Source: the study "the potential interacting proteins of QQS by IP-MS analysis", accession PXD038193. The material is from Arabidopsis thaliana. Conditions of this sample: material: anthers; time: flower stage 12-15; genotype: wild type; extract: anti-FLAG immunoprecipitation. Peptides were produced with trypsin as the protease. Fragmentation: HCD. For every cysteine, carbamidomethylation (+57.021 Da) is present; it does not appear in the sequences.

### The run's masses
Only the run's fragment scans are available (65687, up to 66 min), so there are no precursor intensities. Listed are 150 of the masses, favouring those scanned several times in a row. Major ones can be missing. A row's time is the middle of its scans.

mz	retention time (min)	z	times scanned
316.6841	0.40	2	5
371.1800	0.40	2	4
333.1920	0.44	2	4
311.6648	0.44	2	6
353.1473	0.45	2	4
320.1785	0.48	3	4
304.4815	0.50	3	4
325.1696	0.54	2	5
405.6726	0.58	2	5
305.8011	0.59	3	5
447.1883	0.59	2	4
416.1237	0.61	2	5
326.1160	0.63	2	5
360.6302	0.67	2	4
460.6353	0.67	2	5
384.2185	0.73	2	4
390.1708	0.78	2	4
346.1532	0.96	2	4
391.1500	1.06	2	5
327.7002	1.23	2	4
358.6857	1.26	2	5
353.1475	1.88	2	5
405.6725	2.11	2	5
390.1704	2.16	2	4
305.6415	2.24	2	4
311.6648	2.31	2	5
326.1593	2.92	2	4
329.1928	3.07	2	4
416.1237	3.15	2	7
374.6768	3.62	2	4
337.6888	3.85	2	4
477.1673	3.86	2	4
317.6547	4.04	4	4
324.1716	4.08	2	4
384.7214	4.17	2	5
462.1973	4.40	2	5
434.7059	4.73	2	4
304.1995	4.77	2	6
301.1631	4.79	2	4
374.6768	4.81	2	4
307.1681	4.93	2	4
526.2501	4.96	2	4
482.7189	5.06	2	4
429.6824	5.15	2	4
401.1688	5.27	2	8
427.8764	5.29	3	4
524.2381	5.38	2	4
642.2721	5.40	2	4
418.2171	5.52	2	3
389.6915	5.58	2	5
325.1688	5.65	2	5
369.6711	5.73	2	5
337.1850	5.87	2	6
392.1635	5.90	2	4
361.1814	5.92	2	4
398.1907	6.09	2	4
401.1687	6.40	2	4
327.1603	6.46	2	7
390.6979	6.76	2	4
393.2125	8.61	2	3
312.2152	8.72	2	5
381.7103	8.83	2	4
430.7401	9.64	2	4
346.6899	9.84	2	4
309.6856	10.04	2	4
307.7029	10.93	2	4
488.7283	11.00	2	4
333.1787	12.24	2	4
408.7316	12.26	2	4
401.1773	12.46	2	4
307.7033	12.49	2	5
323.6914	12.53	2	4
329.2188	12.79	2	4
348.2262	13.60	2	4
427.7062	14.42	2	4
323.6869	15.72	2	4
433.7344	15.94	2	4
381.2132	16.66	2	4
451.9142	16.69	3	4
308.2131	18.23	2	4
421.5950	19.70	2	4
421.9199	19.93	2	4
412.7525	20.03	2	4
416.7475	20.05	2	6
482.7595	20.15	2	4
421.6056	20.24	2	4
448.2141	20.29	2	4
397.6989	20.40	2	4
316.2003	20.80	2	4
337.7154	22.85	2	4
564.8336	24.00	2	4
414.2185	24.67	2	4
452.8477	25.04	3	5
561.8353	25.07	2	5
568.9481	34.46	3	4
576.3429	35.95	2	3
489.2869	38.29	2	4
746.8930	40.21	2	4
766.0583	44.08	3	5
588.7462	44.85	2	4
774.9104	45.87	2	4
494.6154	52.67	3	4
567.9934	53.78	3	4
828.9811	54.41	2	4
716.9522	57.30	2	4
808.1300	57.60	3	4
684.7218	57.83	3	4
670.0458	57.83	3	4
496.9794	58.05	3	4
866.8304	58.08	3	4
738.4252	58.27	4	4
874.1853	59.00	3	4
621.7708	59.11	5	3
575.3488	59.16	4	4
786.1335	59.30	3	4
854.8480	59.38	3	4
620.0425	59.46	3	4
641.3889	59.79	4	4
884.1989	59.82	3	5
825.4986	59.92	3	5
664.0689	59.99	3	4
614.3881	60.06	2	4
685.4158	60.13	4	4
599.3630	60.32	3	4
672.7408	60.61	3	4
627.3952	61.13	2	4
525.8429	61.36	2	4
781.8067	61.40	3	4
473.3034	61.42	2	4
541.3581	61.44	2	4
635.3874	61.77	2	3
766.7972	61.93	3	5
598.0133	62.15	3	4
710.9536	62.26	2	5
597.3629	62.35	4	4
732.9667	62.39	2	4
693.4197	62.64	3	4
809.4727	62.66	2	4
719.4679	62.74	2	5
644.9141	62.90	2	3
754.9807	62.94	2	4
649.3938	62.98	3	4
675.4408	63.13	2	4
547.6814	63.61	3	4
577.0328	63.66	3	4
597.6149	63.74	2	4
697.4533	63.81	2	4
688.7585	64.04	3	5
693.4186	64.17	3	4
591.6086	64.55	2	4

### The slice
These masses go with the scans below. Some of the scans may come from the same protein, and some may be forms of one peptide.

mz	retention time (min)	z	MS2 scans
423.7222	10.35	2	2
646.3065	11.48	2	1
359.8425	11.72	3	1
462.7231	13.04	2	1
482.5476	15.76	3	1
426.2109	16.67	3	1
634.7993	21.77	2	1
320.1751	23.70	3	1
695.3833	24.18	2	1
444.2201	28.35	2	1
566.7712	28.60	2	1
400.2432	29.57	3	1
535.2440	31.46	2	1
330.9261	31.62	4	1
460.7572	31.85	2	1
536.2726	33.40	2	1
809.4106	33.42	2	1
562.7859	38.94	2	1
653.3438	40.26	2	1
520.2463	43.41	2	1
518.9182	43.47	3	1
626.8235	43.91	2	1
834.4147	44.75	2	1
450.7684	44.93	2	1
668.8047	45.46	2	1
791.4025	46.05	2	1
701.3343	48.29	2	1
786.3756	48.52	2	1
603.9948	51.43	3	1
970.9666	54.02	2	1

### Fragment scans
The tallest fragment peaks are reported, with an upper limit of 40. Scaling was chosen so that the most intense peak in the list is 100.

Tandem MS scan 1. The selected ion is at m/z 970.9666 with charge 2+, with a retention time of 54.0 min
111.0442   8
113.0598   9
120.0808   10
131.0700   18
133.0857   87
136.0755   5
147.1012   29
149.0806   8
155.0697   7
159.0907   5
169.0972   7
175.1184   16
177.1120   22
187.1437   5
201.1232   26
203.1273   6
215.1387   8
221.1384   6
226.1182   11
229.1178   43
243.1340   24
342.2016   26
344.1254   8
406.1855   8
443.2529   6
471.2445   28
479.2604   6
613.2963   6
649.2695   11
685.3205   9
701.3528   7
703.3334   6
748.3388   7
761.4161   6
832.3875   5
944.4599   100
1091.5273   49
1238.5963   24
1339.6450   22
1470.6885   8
Peptide: DIIEMTFFPVVNEACR
Confidence in the match: 0.99
Runners-up: none found
Source protein: Peroxisomal fatty acid beta-oxidation multifunctional protein MFP2 (MFP2, Q9ZPI5)
Peak identities: {"120.0808": "Imm-F", "175.1184": "y1", "201.1232": "a2", "215.1387": "int. IE-CO", "229.1178": "b2", "243.1340": "int. IE", "342.2016": "b3", "406.1855": "y3", "471.2445": "b4", "649.2695": "y5", "685.3205": "b6-H2O", "703.3334": "b6", "748.3388": "y6", "832.3875": "b7-H2O", "944.4599": "y8", "1091.5273": "y9", "1238.5963": "y10", "1339.6450": "y11", "1470.6885": "y12"}

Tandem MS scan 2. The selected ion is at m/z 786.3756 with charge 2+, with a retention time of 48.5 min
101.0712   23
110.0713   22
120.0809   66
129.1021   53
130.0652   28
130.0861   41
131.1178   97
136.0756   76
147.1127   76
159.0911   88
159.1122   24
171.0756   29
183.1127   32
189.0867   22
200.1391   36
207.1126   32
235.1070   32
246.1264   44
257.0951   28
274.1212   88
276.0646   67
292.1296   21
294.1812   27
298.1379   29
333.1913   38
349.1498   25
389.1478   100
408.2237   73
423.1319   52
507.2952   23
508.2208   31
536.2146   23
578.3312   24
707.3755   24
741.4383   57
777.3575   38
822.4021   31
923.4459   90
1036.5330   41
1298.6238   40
Peptide: LCDFLTDEAVNFK
Confidence in the match: 0.99
Runners-up: none found
Source protein: BRISC and BRCA1-A complex member 2 (MDH9.17, Q5XF81)
Peak identities: {"120.0809": "Imm-F", "129.1021": "y1-H2O", "130.0861": "y1-NH3", "147.1127": "y1", "246.1264": "a2", "274.1212": "b2", "276.0646": "int. CD", "294.1812": "y2", "389.1478": "b3", "408.2237": "y3", "423.1319": "int. CDF", "507.2952": "y4", "508.2208": "a4", "536.2146": "b4", "578.3312": "y5", "707.3755": "y6", "777.3575": "p-H2O^2+", "822.4021": "y7", "923.4459": "y8", "1036.5330": "y9", "1298.6238": "y11"}

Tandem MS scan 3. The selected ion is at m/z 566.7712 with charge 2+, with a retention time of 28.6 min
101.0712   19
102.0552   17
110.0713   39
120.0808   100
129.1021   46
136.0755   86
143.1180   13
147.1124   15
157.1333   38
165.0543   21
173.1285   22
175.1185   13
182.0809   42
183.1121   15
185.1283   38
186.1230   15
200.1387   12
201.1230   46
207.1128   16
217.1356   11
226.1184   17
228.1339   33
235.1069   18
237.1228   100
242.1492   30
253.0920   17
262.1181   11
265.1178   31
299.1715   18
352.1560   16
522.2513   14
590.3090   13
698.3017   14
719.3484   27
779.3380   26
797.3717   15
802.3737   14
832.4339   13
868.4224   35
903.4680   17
Peptide: TYAVDCYLK
Confidence in the match: 0.90
Runners-up: none found
Source protein: Protein TPLATE (TPLATE, F4J8D3)
Peak identities: {"129.1021": "y1-H2O", "136.0755": "Imm-Y", "147.1124": "y1", "237.1228": "a2", "265.1178": "b2", "797.3717": "y6", "868.4224": "y7"}
Probable second peptide in the scan: LNALEACALR, 2+, precursor 565.80. Ions: y1 175.1185, b2 228.1339, b3 299.1715, y5 590.3090, y6 719.3484, y7 832.4339, y8 903.4680

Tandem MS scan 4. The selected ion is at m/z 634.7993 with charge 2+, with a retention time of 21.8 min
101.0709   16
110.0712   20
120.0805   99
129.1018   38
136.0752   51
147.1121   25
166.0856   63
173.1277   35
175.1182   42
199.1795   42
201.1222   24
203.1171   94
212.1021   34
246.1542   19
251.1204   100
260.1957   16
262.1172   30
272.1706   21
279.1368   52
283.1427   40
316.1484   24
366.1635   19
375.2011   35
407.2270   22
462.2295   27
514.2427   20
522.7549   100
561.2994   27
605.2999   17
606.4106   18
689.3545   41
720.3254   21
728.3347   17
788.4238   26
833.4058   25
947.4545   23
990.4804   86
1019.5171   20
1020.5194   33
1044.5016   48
Peptide: FMSDVQVSEAR
Confidence in the match: 0.99
Runners-up: none found
Source protein: Ribonucleoside-diphosphate reductase small chain C (TSO2, Q9LSD0)
Peak identities: {"101.0709": "Imm-Q", "120.0805": "Imm-F", "175.1182": "y1", "246.1542": "y2", "251.1204": "a2", "316.1484": "int. VSE", "375.2011": "y3", "462.2295": "y4", "561.2994": "y5", "689.3545": "y6", "788.4238": "y7", "990.4804": "y9"}

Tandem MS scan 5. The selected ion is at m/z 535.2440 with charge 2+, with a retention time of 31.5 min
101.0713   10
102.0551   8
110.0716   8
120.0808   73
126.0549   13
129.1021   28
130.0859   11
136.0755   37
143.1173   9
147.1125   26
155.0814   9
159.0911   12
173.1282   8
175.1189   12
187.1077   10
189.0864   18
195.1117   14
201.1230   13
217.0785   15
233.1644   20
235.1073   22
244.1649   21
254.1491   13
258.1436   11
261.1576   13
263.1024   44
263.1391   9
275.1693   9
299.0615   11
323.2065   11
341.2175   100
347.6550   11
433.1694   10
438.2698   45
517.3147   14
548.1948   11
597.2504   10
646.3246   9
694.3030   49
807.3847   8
Peptide: FDLPGYDDK
Confidence in the match: 0.99
Runners-up: none found
Source protein: Tetratricopeptide repeat (TPR)-like superfamily protein (AN1_LOCUS497, A0A654E862)
Peak identities: {"120.0808": "Imm-F", "129.1021": "y1-H2O", "130.0859": "y1-NH3", "136.0755": "Imm-Y", "147.1125": "y1", "235.1073": "a2", "263.1024": "b2", "347.6550": "y6^2+", "433.1694": "int. PGYD", "548.1948": "int. PGYDD", "597.2504": "y5", "694.3030": "y6", "807.3847": "y7"}

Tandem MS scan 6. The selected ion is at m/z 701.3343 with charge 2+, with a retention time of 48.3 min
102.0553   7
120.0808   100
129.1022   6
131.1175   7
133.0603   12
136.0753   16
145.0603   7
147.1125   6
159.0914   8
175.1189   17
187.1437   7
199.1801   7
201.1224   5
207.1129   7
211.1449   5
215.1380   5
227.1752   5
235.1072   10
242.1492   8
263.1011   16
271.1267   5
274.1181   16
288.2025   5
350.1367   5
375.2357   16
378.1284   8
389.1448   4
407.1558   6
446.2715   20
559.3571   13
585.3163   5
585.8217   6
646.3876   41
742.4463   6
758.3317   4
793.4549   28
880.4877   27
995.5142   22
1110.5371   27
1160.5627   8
Peptide: GSFDDSFSLASLR
Confidence in the match: 0.99
Runners-up: none found
Source protein: Aquaporin TIP2-1 (TIP2-1, Q41951)
Peak identities: {"120.0808": "Imm-F", "145.0603": "b2", "175.1189": "y1", "201.1224": "int. SL", "207.1129": "int. SF-CO", "235.1072": "int. SF", "263.1011": "int. FD", "274.1181": "b3-H2O", "288.2025": "y2", "350.1367": "int. SFD", "375.2357": "y3", "378.1284": "int. FDD", "389.1448": "b4-H2O", "407.1558": "b4", "446.2715": "y4", "559.3571": "y5", "646.3876": "y6", "793.4549": "y7", "880.4877": "y8", "995.5142": "y9", "1110.5371": "y10"}

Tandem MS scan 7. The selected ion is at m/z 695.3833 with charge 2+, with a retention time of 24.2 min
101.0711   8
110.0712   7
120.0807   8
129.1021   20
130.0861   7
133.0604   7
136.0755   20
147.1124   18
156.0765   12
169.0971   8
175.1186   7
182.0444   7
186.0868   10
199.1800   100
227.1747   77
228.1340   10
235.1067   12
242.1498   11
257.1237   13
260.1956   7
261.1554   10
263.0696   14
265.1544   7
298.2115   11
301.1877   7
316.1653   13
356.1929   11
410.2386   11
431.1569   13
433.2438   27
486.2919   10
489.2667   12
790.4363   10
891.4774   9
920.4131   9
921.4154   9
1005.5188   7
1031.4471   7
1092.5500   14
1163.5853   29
Peptide: ILASNTSTIDLNK
Confidence in the match: 0.99
Runners-up: none found
Source protein: Peroxisomal fatty acid beta-oxidation multifunctional protein MFP2 (MFP2, Q9ZPI5)
Peak identities: {"129.1021": "y1-H2O", "130.0861": "y1-NH3", "147.1124": "y1", "199.1800": "a2", "227.1747": "b2", "228.1340": "int. LN", "261.1554": "y2", "298.2115": "b3", "489.2667": "y4", "790.4363": "y7", "891.4774": "y8", "1005.5188": "y9", "1092.5500": "y10", "1163.5853": "y11"}

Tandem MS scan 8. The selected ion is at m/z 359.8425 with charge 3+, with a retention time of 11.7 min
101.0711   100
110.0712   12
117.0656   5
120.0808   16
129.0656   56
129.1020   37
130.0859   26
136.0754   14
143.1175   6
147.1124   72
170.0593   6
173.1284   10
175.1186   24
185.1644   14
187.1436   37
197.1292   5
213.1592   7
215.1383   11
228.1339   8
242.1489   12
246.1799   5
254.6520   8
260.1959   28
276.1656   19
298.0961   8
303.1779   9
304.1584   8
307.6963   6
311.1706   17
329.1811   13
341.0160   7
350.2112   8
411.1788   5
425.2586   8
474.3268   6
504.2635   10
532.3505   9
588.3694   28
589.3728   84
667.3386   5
Peptide: LCHIYDTR
Confidence in the match: 0.90
Runners-up: none found
Source protein: Protein TPLATE (TPLATE, F4J8D3)
Peak identities: {"110.0712": "Imm-H", "136.0754": "Imm-Y", "175.1186": "y1", "276.1656": "y2", "411.1788": "b3", "667.3386": "y5"}

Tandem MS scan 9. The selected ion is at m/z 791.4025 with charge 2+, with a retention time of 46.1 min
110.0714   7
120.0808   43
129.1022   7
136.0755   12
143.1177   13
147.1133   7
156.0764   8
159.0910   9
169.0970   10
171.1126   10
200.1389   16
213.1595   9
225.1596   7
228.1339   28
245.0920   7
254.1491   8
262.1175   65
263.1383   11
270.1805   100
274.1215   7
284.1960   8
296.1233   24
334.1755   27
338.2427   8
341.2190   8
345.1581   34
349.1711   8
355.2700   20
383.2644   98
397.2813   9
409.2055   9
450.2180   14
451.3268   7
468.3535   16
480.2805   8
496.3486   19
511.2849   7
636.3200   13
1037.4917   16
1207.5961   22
Peptide: FNIGLCQLSVTSDK
Confidence in the match: 0.99
Runners-up: none found
Source protein: Omega-amidase, chloroplastic (NLP3, Q8RUF8)
Peak identities: {"120.0808": "Imm-F", "129.1022": "y1-H2O", "147.1133": "y1", "245.0920": "b2-NH3", "262.1175": "b2", "284.1960": "int. IGL", "349.1711": "y3", "450.2180": "y4", "636.3200": "y6", "1037.4917": "y9", "1207.5961": "y11"}

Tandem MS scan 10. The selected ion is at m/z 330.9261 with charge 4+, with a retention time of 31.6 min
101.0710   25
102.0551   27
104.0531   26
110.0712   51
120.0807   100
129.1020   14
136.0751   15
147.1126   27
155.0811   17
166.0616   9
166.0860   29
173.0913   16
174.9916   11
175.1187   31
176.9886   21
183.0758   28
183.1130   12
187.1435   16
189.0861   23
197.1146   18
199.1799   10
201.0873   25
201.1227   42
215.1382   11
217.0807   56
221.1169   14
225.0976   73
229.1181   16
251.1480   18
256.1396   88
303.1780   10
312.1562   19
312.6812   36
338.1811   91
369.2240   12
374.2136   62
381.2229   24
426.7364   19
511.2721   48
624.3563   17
Peptide: SHLMDLLHAQR
Confidence in the match: 0.99
Runners-up: none found
Source protein: DEAD-box ATP-dependent RNA helicase 37 (RH37, Q84W89) (or a close relative)
Peak identities: {"101.0710": "Imm-Q", "104.0531": "Imm-M", "110.0712": "Imm-H", "175.1187": "y1", "201.1227": "int. DL-CO", "225.0976": "b2", "229.1181": "int. DL", "251.1480": "int. HL", "256.1396": "y4^2+", "303.1780": "y2", "312.6812": "y5^2+", "338.1811": "b3", "369.2240": "y6^2+", "374.2136": "y3", "426.7364": "y7^2+", "511.2721": "y4", "624.3563": "y5"}

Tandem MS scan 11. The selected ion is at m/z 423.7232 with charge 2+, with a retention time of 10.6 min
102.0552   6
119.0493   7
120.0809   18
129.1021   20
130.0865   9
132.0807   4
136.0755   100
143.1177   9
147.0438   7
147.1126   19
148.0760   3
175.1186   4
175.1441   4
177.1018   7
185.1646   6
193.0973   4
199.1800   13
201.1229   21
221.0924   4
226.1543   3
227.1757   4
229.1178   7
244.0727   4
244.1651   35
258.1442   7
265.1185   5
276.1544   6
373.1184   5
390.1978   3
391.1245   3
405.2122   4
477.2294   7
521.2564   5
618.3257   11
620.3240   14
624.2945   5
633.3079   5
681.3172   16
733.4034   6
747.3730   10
Peptide: VECTIPK
Confidence in the match: 0.90
Runners-up: none found
Source protein: Glutamate dehydrogenase 2 (GDH2, Q38946) (or a close relative)
Peak identities: {"102.0552": "Imm-E", "129.1021": "y1-H2O", "130.0865": "y1-NH3", "147.1126": "y1", "201.1229": "a2", "226.1543": "y2-H2O", "229.1178": "b2", "244.1651": "y2", "373.1184": "int. ECT-H2O", "391.1245": "int. ECT", "618.3257": "y5", "747.3730": "y6"}
Probable second peptide in the scan: YGFSNEK, 2+, precursor 422.70. Ions: b2 221.0924, y2 276.1544, y3 390.1978, y4 477.2294, y5 624.2945, y6 681.3172

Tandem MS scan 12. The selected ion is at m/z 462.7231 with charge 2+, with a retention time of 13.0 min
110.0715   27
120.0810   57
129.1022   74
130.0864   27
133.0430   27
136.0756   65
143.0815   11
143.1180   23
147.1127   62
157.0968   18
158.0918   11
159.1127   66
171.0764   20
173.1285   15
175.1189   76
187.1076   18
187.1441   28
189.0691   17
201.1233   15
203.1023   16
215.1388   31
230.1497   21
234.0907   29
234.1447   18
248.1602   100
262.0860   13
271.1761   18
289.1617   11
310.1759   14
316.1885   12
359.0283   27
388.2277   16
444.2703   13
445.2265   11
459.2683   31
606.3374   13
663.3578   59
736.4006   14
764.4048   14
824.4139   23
Peptide: CTGFAVNR
Confidence in the match: 0.99
Runners-up: none found
Source protein: Peroxisomal fatty acid beta-oxidation multifunctional protein MFP2 (MFP2, Q9ZPI5)
Peak identities: {"120.0810": "Imm-F", "133.0430": "a1", "158.0918": "y1-NH3", "175.1189": "y1", "234.0907": "a2", "262.0860": "b2", "289.1617": "y2", "388.2277": "y3", "459.2683": "y4", "606.3374": "y5", "663.3578": "y6", "764.4048": "y7"}

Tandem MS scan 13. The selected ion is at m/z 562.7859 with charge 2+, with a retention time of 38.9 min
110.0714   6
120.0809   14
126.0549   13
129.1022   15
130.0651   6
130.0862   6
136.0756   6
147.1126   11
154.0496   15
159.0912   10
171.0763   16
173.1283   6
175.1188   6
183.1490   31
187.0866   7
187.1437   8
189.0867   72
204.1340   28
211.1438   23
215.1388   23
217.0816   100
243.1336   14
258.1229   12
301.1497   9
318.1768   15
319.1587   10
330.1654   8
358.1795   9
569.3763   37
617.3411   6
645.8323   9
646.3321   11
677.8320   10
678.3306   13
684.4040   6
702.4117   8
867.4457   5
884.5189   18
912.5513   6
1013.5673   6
Peptide: AWILDEYSK
Confidence in the match: 0.40
Runners-up: none found
Source protein: Glutamate dehydrogenase 2 (GDH2, Q38946) (or a close relative), if the peptide is right
Peak identities: {"129.1022": "y1-H2O", "130.0862": "y1-NH3", "136.0756": "Imm-Y", "147.1126": "y1", "159.0912": "Imm-W", "258.1229": "b2", "867.4457": "y7"}

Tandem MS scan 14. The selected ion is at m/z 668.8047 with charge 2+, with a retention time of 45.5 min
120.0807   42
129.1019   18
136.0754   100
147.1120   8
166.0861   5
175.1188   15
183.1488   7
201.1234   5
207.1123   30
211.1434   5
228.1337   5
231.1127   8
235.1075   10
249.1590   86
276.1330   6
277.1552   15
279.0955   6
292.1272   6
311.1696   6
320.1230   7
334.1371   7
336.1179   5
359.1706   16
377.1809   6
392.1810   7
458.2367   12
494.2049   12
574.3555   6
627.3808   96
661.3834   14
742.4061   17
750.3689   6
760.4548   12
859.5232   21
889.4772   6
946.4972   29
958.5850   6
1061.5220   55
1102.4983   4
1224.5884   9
Peptide: AYGEFFKPCAF
Confidence in the match: 0.50
Runners-up: none found
Source protein: Peroxisomal fatty acid beta-oxidation multifunctional protein MFP2 (MFP2, Q9ZPI5), if the peptide is right
Peak identities: {"120.0807": "Imm-F", "136.0754": "Imm-Y", "166.0861": "y1", "207.1123": "a2", "235.1075": "b2", "292.1272": "b3", "334.1371": "int. GEF", "494.2049": "y4", "1102.4983": "y9"}

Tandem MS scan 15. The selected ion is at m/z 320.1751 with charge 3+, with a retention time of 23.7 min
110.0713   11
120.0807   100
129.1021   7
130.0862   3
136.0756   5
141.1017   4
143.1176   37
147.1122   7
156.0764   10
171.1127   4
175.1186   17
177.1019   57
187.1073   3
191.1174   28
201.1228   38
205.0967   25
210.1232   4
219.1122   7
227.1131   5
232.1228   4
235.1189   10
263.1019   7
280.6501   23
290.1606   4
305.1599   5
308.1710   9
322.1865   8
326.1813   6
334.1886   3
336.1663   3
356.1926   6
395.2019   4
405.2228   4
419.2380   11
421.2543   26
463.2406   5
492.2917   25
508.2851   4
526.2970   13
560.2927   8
Peptide: GLDIPHVAH
Confidence in the match: 0.95
Runners-up: none found
Source protein: DEAD-box ATP-dependent RNA helicase 37 (RH37, Q84W89) (or a close relative)
Peak identities: {"110.0713": "Imm-H", "143.1176": "a2", "156.0764": "y1", "171.1127": "b2", "227.1131": "y2", "232.1228": "y4^2+", "280.6501": "y5^2+", "308.1710": "y3-H2O", "326.1813": "y3", "334.1886": "int. PHV", "405.2228": "int. PHVA", "463.2406": "y4", "560.2927": "y5"}

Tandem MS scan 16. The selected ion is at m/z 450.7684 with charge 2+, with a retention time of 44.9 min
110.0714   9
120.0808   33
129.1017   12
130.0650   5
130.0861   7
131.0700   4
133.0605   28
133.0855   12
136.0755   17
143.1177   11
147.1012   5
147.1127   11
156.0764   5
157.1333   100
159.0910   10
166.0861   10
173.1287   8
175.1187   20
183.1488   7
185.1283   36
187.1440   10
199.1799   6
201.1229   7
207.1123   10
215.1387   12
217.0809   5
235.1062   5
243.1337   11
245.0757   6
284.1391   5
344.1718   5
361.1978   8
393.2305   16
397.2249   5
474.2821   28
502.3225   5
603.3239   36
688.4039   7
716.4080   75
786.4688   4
Peptide: AILELWR
Confidence in the match: 0.99
Runners-up: none found
Source protein: Protein TPLATE (TPLATE, F4J8D3)
Peak identities: {"157.1333": "a2", "159.0910": "Imm-W", "175.1187": "y1", "185.1283": "b2", "215.1387": "int. LE-CO", "243.1337": "int. LE", "344.1718": "y2-NH3", "361.1978": "y2", "474.2821": "y3", "603.3239": "y4", "716.4080": "y5"}

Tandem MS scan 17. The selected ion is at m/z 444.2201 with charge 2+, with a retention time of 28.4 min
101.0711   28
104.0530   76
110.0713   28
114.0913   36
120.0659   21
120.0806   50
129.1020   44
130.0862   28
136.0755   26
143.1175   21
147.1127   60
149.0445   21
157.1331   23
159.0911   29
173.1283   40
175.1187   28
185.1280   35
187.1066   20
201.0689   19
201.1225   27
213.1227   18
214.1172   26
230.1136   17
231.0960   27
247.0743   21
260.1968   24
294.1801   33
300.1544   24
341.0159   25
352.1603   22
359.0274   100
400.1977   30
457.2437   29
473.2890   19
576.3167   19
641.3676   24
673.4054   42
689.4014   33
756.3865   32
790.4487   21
Peptide: MDAIYFK
Confidence in the match: 0.99
Runners-up: none found
Source protein: S-protein homolog 15 (SPH15, Q9FLY6)
Peak identities: {"104.0530": "Imm-M", "120.0806": "Imm-F", "129.1020": "y1-H2O", "130.0862": "y1-NH3", "136.0755": "Imm-Y", "147.1127": "y1", "247.0743": "b2", "294.1801": "y2", "300.1544": "int. DAI", "457.2437": "y3", "641.3676": "y5", "756.3865": "y6"}

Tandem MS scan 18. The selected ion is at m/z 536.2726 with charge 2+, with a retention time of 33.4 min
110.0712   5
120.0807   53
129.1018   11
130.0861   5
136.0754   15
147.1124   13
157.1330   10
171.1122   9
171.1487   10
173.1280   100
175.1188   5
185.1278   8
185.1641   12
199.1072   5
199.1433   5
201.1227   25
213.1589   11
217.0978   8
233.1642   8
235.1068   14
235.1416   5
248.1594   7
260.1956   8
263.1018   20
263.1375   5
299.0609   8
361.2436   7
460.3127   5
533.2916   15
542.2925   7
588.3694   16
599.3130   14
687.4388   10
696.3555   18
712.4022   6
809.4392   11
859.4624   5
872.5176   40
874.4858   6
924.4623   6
Peptide: FDLYGSEIK
Confidence in the match: 0.99
Runners-up: none found
Source protein: Tetratricopeptide repeat (TPR)-like superfamily protein (AN1_LOCUS497, A0A654E862)
Peak identities: {"120.0807": "Imm-F", "129.1018": "y1-H2O", "130.0861": "y1-NH3", "136.0754": "Imm-Y", "147.1124": "y1", "235.1068": "a2", "260.1956": "y2", "263.1018": "b2", "533.2916": "y5", "696.3555": "y6", "809.4392": "y7", "924.4623": "y8"}

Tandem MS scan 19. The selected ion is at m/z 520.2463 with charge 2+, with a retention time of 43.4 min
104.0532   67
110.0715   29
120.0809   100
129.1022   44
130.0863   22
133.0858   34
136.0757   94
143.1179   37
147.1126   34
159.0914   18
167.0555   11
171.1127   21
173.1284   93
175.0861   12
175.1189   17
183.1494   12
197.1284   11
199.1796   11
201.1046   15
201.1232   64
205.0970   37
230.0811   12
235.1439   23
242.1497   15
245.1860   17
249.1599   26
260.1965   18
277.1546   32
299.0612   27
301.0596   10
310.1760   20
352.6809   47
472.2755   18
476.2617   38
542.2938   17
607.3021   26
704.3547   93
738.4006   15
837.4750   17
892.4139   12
Peptide: FGMPMGPFR
Confidence in the match: 0.99
Runners-up: none found
Source protein: Peroxisomal fatty acid beta-oxidation multifunctional protein MFP2 (MFP2, Q9ZPI5)
Peak identities: {"104.0532": "Imm-M", "120.0809": "Imm-F", "175.1189": "y1", "205.0970": "b2", "352.6809": "y6^2+", "476.2617": "y4", "607.3021": "y5", "704.3547": "y6", "892.4139": "y8"}

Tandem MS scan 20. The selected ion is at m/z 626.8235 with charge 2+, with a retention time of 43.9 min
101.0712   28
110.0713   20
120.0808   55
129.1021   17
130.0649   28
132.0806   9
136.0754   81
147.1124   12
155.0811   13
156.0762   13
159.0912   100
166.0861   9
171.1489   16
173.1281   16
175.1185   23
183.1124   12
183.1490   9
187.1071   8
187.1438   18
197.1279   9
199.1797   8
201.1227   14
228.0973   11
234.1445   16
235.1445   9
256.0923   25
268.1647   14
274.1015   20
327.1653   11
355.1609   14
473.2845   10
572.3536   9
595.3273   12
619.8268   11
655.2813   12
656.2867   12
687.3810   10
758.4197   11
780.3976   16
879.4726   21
Peptide: DGTVVNFWVSK via the M+1 peak
Confidence in the match: 0.99
Runners-up: none found
Source protein: hypothetical protein (AT9943_LOCUS5812, A0A7G2E5P7)
Peak identities: {"120.0808": "Imm-F", "129.1021": "y1-H2O", "147.1124": "y1", "159.0912": "Imm-W", "234.1445": "y2", "256.0923": "b3-H2O", "274.1015": "b3", "355.1609": "b4-H2O", "780.3976": "y6", "879.4726": "y7"}

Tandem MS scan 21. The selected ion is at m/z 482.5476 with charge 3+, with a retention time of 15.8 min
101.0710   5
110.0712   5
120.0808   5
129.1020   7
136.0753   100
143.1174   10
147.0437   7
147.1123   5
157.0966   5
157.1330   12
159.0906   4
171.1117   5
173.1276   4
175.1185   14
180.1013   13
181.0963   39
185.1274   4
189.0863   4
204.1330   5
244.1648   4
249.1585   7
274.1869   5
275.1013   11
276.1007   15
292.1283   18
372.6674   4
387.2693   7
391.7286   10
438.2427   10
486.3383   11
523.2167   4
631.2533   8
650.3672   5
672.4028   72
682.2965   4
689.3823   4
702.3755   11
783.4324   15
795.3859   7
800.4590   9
Peptide: ALSEWDHEDSTR
Confidence in the match: 0.90
Runners-up: none found
Source protein: BRISC and BRCA1-A complex member 2 (MDH9.17, Q5XF81)
Peak identities: {"110.0712": "Imm-H", "157.1330": "a2", "159.0906": "Imm-W", "175.1185": "y1", "185.1274": "b2", "244.1648": "a3", "372.6674": "y6^2+", "523.2167": "y8^2+", "631.2533": "y10^2+"}
Probable second peptide in the scan: YQGEVIVR, 2+, precursor 482.27. Ions: y2 274.1869, b2 292.1283, y3 387.2693, y4 486.3383, y6 672.4028, y7 800.4590

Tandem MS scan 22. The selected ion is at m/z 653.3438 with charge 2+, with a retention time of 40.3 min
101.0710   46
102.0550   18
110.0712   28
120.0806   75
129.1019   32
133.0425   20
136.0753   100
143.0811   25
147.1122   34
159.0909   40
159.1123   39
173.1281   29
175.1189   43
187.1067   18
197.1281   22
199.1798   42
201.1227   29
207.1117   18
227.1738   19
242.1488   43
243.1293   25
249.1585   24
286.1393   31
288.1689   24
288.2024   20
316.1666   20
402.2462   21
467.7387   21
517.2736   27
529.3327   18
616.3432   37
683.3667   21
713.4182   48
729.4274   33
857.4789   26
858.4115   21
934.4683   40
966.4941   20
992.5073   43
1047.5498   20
Peptide: GDLYQLVDVQR
Confidence in the match: 0.99
Runners-up: none found
Source protein: Omega-amidase, chloroplastic (NLP3, Q8RUF8)
Peak identities: {"101.0710": "Imm-Q", "136.0753": "Imm-Y", "175.1189": "y1", "286.1393": "b3", "402.2462": "y3", "517.2736": "y4", "616.3432": "y5", "729.4274": "y6", "857.4789": "y7"}

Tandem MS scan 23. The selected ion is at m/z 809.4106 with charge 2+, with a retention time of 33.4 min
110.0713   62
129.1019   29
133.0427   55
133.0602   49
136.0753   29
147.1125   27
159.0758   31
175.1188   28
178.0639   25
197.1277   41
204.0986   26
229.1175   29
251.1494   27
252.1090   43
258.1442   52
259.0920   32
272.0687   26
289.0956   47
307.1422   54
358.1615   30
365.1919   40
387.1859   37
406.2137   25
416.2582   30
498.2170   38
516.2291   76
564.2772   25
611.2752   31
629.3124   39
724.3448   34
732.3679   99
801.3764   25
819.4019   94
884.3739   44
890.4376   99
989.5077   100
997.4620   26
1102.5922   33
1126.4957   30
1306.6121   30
Peptide: SAVEEIVASPASAVCK
Confidence in the match: 0.99
Runners-up: none found
Source protein: Protein TPLATE (TPLATE, F4J8D3)
Peak identities: {"129.1019": "y1-H2O", "133.0427": "Imm-C(cam)", "147.1125": "y1", "159.0758": "b2", "229.1175": "int. VE", "258.1442": "b3", "259.0920": "int. EE", "307.1422": "y2", "358.1615": "int. VEE", "387.1859": "b4", "406.2137": "y3", "498.2170": "b5-H2O", "516.2291": "b5", "564.2772": "y5", "629.3124": "b6", "732.3679": "y7", "819.4019": "y8", "890.4376": "y9", "989.5077": "y10", "1102.5922": "y11"}

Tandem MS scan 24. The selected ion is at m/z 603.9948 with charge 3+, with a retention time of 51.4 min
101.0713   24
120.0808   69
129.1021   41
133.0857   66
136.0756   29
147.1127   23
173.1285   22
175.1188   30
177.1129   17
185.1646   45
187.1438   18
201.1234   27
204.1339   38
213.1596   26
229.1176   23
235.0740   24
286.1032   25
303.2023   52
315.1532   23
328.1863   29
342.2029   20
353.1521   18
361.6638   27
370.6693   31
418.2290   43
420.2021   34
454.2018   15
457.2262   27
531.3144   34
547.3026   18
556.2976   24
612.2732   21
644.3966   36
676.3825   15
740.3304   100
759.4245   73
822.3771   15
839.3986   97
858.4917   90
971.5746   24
Peptide: TNHTSAQVIVDLLDVGK
Confidence in the match: 0.99
Runners-up: none found
Source protein: Peroxisomal fatty acid beta-oxidation multifunctional protein MFP2 (MFP2, Q9ZPI5)
Peak identities: {"101.0713": "Imm-Q", "129.1021": "y1-H2O", "147.1127": "y1", "185.1646": "int. VI-CO", "201.1234": "int. DL-CO", "204.1339": "y2", "213.1596": "int. VI", "229.1176": "int. DL", "303.2023": "y3", "328.1863": "int. IVD", "342.2029": "int. DLL", "353.1521": "b3", "361.6638": "b7-H2O^2+", "370.6693": "b7^2+", "418.2290": "y4", "420.2021": "b8^2+", "454.2018": "b4", "457.2262": "int. DLLD", "531.3144": "y5", "612.2732": "b6", "644.3966": "y6", "740.3304": "b7", "759.4245": "y7", "822.3771": "b8-NH3", "839.3986": "b8", "858.4917": "y8", "971.5746": "y9"}

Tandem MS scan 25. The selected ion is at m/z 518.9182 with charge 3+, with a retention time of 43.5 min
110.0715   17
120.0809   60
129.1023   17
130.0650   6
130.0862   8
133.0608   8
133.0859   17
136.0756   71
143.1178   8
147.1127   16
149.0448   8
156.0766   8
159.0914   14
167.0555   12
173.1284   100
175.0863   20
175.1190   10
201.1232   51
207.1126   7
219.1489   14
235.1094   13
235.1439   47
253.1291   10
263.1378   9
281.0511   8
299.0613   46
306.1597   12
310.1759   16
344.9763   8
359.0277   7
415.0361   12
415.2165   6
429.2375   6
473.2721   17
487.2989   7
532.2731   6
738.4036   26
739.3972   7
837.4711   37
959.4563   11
Peptide: YVFWDSFHPTQK
Confidence in the match: 0.90
Runners-up: none found
Source protein: GDSL esterase/lipase At2g04570 (At2g04570, Q9SJB4)
Peak identities: {"110.0715": "Imm-H", "120.0809": "Imm-F", "129.1023": "y1-H2O", "130.0862": "y1-NH3", "136.0756": "Imm-Y", "147.1127": "y1", "159.0914": "Imm-W", "235.1439": "a2", "263.1378": "b2", "473.2721": "y4", "739.3972": "y6-H2O", "959.4563": "y8"}

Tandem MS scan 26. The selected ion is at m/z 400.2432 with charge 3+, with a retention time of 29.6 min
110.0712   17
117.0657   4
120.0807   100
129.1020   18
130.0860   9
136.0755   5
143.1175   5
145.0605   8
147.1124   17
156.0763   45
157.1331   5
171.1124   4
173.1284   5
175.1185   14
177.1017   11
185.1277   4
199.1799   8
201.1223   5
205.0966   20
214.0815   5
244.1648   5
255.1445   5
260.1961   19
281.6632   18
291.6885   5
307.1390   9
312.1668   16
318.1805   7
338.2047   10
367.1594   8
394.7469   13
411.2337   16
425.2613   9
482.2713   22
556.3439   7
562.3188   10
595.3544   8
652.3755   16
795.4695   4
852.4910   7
Peptide: SGLRPVTIDLK
Confidence in the match: 0.90
Runners-up: none found
Source protein: hypothetical protein (AT9943_LOCUS5812, A0A7G2E5P7)
Peak identities: {"117.0657": "a2", "129.1020": "y1-H2O", "130.0860": "y1-NH3", "145.0605": "b2", "147.1124": "y1", "260.1961": "y2", "556.3439": "y10^2+"}

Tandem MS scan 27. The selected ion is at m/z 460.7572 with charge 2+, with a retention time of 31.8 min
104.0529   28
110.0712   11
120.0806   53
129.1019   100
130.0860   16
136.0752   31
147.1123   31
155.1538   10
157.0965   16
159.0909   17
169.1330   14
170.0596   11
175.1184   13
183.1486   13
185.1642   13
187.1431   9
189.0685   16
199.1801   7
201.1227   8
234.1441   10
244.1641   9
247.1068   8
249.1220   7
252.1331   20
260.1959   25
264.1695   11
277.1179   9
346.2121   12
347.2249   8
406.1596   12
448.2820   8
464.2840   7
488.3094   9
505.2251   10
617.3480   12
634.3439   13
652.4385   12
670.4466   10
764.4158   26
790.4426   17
Peptide: GVFEEVIK
Confidence in the match: 0.99
Runners-up: none found
Source protein: Tetratricopeptide repeat (TPR)-like superfamily protein (AN1_LOCUS497, A0A654E862)
Peak identities: {"120.0806": "Imm-F", "129.1019": "a2", "130.0860": "y1-NH3", "147.1123": "y1", "157.0965": "b2", "249.1220": "int. FE-CO", "260.1959": "y2", "277.1179": "int. FE", "406.1596": "int. FEE", "488.3094": "y4", "505.2251": "int. VFEE", "617.3480": "y5", "764.4158": "y6"}

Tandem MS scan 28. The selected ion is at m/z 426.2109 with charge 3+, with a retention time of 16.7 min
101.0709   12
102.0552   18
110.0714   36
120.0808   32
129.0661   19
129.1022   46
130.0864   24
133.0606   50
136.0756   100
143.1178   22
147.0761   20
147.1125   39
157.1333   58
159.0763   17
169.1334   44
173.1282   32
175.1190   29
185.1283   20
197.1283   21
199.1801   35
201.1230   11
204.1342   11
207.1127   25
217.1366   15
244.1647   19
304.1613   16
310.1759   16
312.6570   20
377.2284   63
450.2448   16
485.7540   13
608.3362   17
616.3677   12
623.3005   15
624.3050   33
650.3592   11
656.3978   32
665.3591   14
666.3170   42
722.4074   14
Peptide: SSDQHLELGYK
Confidence in the match: 0.90
Runners-up: none found
Source protein: DNA-directed RNA polymerase II subunit RPB1 (NRPB1, P18616)
Peak identities: {"101.0709": "Imm-Q", "102.0552": "Imm-E", "110.0714": "Imm-H", "129.1022": "y1-H2O", "130.0864": "y1-NH3", "136.0756": "Imm-Y", "147.0761": "a2", "147.1125": "y1", "310.1759": "y2", "485.7540": "y8-NH3^2+", "722.4074": "y6"}

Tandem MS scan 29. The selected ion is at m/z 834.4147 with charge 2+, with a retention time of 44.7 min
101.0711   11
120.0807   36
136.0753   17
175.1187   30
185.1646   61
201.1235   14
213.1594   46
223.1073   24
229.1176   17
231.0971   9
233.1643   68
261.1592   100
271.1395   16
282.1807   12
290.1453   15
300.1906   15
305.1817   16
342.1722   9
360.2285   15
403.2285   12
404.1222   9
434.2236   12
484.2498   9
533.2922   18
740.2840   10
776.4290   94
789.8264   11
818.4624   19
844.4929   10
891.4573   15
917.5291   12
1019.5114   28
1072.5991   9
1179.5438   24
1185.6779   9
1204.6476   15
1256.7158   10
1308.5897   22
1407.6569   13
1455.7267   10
Peptide: FLVECGADPYLIDR
Confidence in the match: 0.90
Runners-up: none found
Source protein: Peroxisomal fatty acid beta-oxidation multifunctional protein MFP2 (MFP2, Q9ZPI5)
Peak identities: {"120.0807": "Imm-F", "136.0753": "Imm-Y", "175.1187": "y1", "185.1646": "int. LV-CO", "201.1235": "int. VE-CO", "213.1594": "int. LV", "229.1176": "int. VE", "233.1643": "a2", "261.1592": "b2", "290.1453": "y2", "360.2285": "b3", "403.2285": "y3", "404.1222": "int. CGAD", "776.4290": "y6", "891.4573": "y7", "1019.5114": "y9", "1179.5438": "y10", "1308.5897": "y11", "1407.6569": "y12"}

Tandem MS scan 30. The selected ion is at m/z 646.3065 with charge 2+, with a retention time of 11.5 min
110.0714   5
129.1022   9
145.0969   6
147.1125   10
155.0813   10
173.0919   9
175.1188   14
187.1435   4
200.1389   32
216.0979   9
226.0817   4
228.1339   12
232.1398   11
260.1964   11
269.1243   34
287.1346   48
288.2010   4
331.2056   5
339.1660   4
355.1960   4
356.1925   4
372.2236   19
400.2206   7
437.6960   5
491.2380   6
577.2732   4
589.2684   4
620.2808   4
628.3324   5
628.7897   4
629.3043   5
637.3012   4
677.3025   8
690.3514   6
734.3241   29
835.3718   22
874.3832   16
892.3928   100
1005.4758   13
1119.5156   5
Peptide: ATNIGTGGECVGR
Confidence in the match: 0.99
Runners-up: none found
Source protein: GDSL esterase/lipase At2g04570 (At2g04570, Q9SJB4)
Peak identities: {"145.0969": "a2", "155.0813": "b2-H2O", "173.0919": "b2", "175.1188": "y1", "200.1389": "int. NI-CO", "216.0979": "int. TN", "228.1339": "int. NI", "232.1398": "y2", "269.1243": "b3-H2O", "287.1346": "b3", "331.2056": "y3", "372.2236": "a4", "400.2206": "b4", "437.6960": "y9-H2O^2+", "491.2380": "y4", "620.2808": "y5", "637.3012": "p-H2O^2+", "677.3025": "y6", "734.3241": "y7", "835.3718": "y8", "874.3832": "y9-H2O", "892.3928": "y9", "1005.4758": "y10", "1119.5156": "y11"}

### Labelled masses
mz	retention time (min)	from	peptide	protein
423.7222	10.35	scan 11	VECTIPK	GDH2 (or a close relative)
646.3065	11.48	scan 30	ATNIGTGGECVGR	At2g04570
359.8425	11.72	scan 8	LCHIYDTR	TPLATE
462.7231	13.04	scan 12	CTGFAVNR	MFP2
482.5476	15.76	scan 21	ALSEWDHEDSTR	MDH9.17
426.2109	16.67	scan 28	SSDQHLELGYK	NRPB1
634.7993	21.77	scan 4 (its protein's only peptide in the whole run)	FMSDVQVSEAR	TSO2 (rests on one peptide)
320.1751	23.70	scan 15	GLDIPHVAH	RH37 (or a close relative)
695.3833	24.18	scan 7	ILASNTSTIDLNK	MFP2
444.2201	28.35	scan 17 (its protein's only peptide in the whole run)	MDAIYFK	SPH15 (rests on one peptide)
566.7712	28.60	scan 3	TYAVDCYLK	TPLATE
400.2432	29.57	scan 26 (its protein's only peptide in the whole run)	SGLRPVTIDLK	hypothetical protein (A0A7G2E5P7) (rests on one peptide)
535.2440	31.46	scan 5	FDLPGYDDK	Tetratricopeptide repeat (TPR)-like superfamily protein (A0A654E862)
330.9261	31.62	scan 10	SHLMDLLHAQR	RH37 (or a close relative)
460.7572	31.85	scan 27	GVFEEVIK	Tetratricopeptide repeat (TPR)-like superfamily protein (A0A654E862)
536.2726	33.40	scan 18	FDLYGSEIK	Tetratricopeptide repeat (TPR)-like superfamily protein (A0A654E862)
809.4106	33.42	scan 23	SAVEEIVASPASAVCK	TPLATE
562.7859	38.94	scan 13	AWILDEYSK (only a guess)	GDH2 (or a close relative), if the peptide is right
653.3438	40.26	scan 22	GDLYQLVDVQR	NLP3
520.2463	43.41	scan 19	FGMPMGPFR	MFP2
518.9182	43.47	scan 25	YVFWDSFHPTQK	At2g04570
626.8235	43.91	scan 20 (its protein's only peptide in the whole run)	DGTVVNFWVSK via the M+1 peak	hypothetical protein (A0A7G2E5P7) (rests on one peptide)
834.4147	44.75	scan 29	FLVECGADPYLIDR	MFP2
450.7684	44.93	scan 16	AILELWR	TPLATE
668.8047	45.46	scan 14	AYGEFFKPCAF (uncertain)	MFP2, if the peptide is right
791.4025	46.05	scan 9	FNIGLCQLSVTSDK	NLP3
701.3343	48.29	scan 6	GSFDDSFSLASLR	TIP2-1
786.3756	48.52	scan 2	LCDFLTDEAVNFK	MDH9.17
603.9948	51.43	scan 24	TNHTSAQVIVDLLDVGK	MFP2
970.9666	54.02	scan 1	DIIEMTFFPVVNEACR	MFP2

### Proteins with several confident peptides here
- Scans 1, 7, 12, 19, 24 and 29: 6 peptides of Peroxisomal fatty acid beta-oxidation multifunctional protein MFP2 (MFP2, Q9ZPI5). These scans cover residues 422-434, 465-481, 493-500, 511-524, 529-537 and 626-641 of its 725 residues. Scan 14 may belong here too.
- Scans 2 and 21: 2 peptides of BRISC and BRCA1-A complex member 2 (MDH9.17, Q5XF81). These scans cover residues 102-113 and 360-372 of its 382 residues.
- Scans 3, 8, 16 and 23: 4 peptides of Protein TPLATE (TPLATE, F4J8D3). These scans cover residues 43-58, 523-531, 536-543 and 738-744 of its 1176 residues.
- Scans 5, 18 and 27: 3 peptides of Tetratricopeptide repeat (TPR)-like superfamily protein (AN1_LOCUS497, A0A654E862). These scans cover residues 62-69 and 102-119 of its 315 residues.
- Scans 9 and 22: 2 peptides of Omega-amidase, chloroplastic (NLP3, Q8RUF8). These scans cover residues 88-101 and 355-365 of its 369 residues.
- Scans 10 and 15: 2 peptides of DEAD-box ATP-dependent RNA helicase 37 (RH37, Q84W89). These scans cover residues 400-410 and 481-489 of its 633 residues. Each could also come from a close relative.
- Scans 20 and 26: 2 peptides of hypothetical protein (AT9943_LOCUS5812, A0A7G2E5P7). These scans cover residues 235-256 of its 527 residues.
- Scans 25 and 30: 2 peptides of GDSL esterase/lipase At2g04570 (At2g04570, Q9SJB4). These scans cover residues 227-239 and 321-332 of its 350 residues.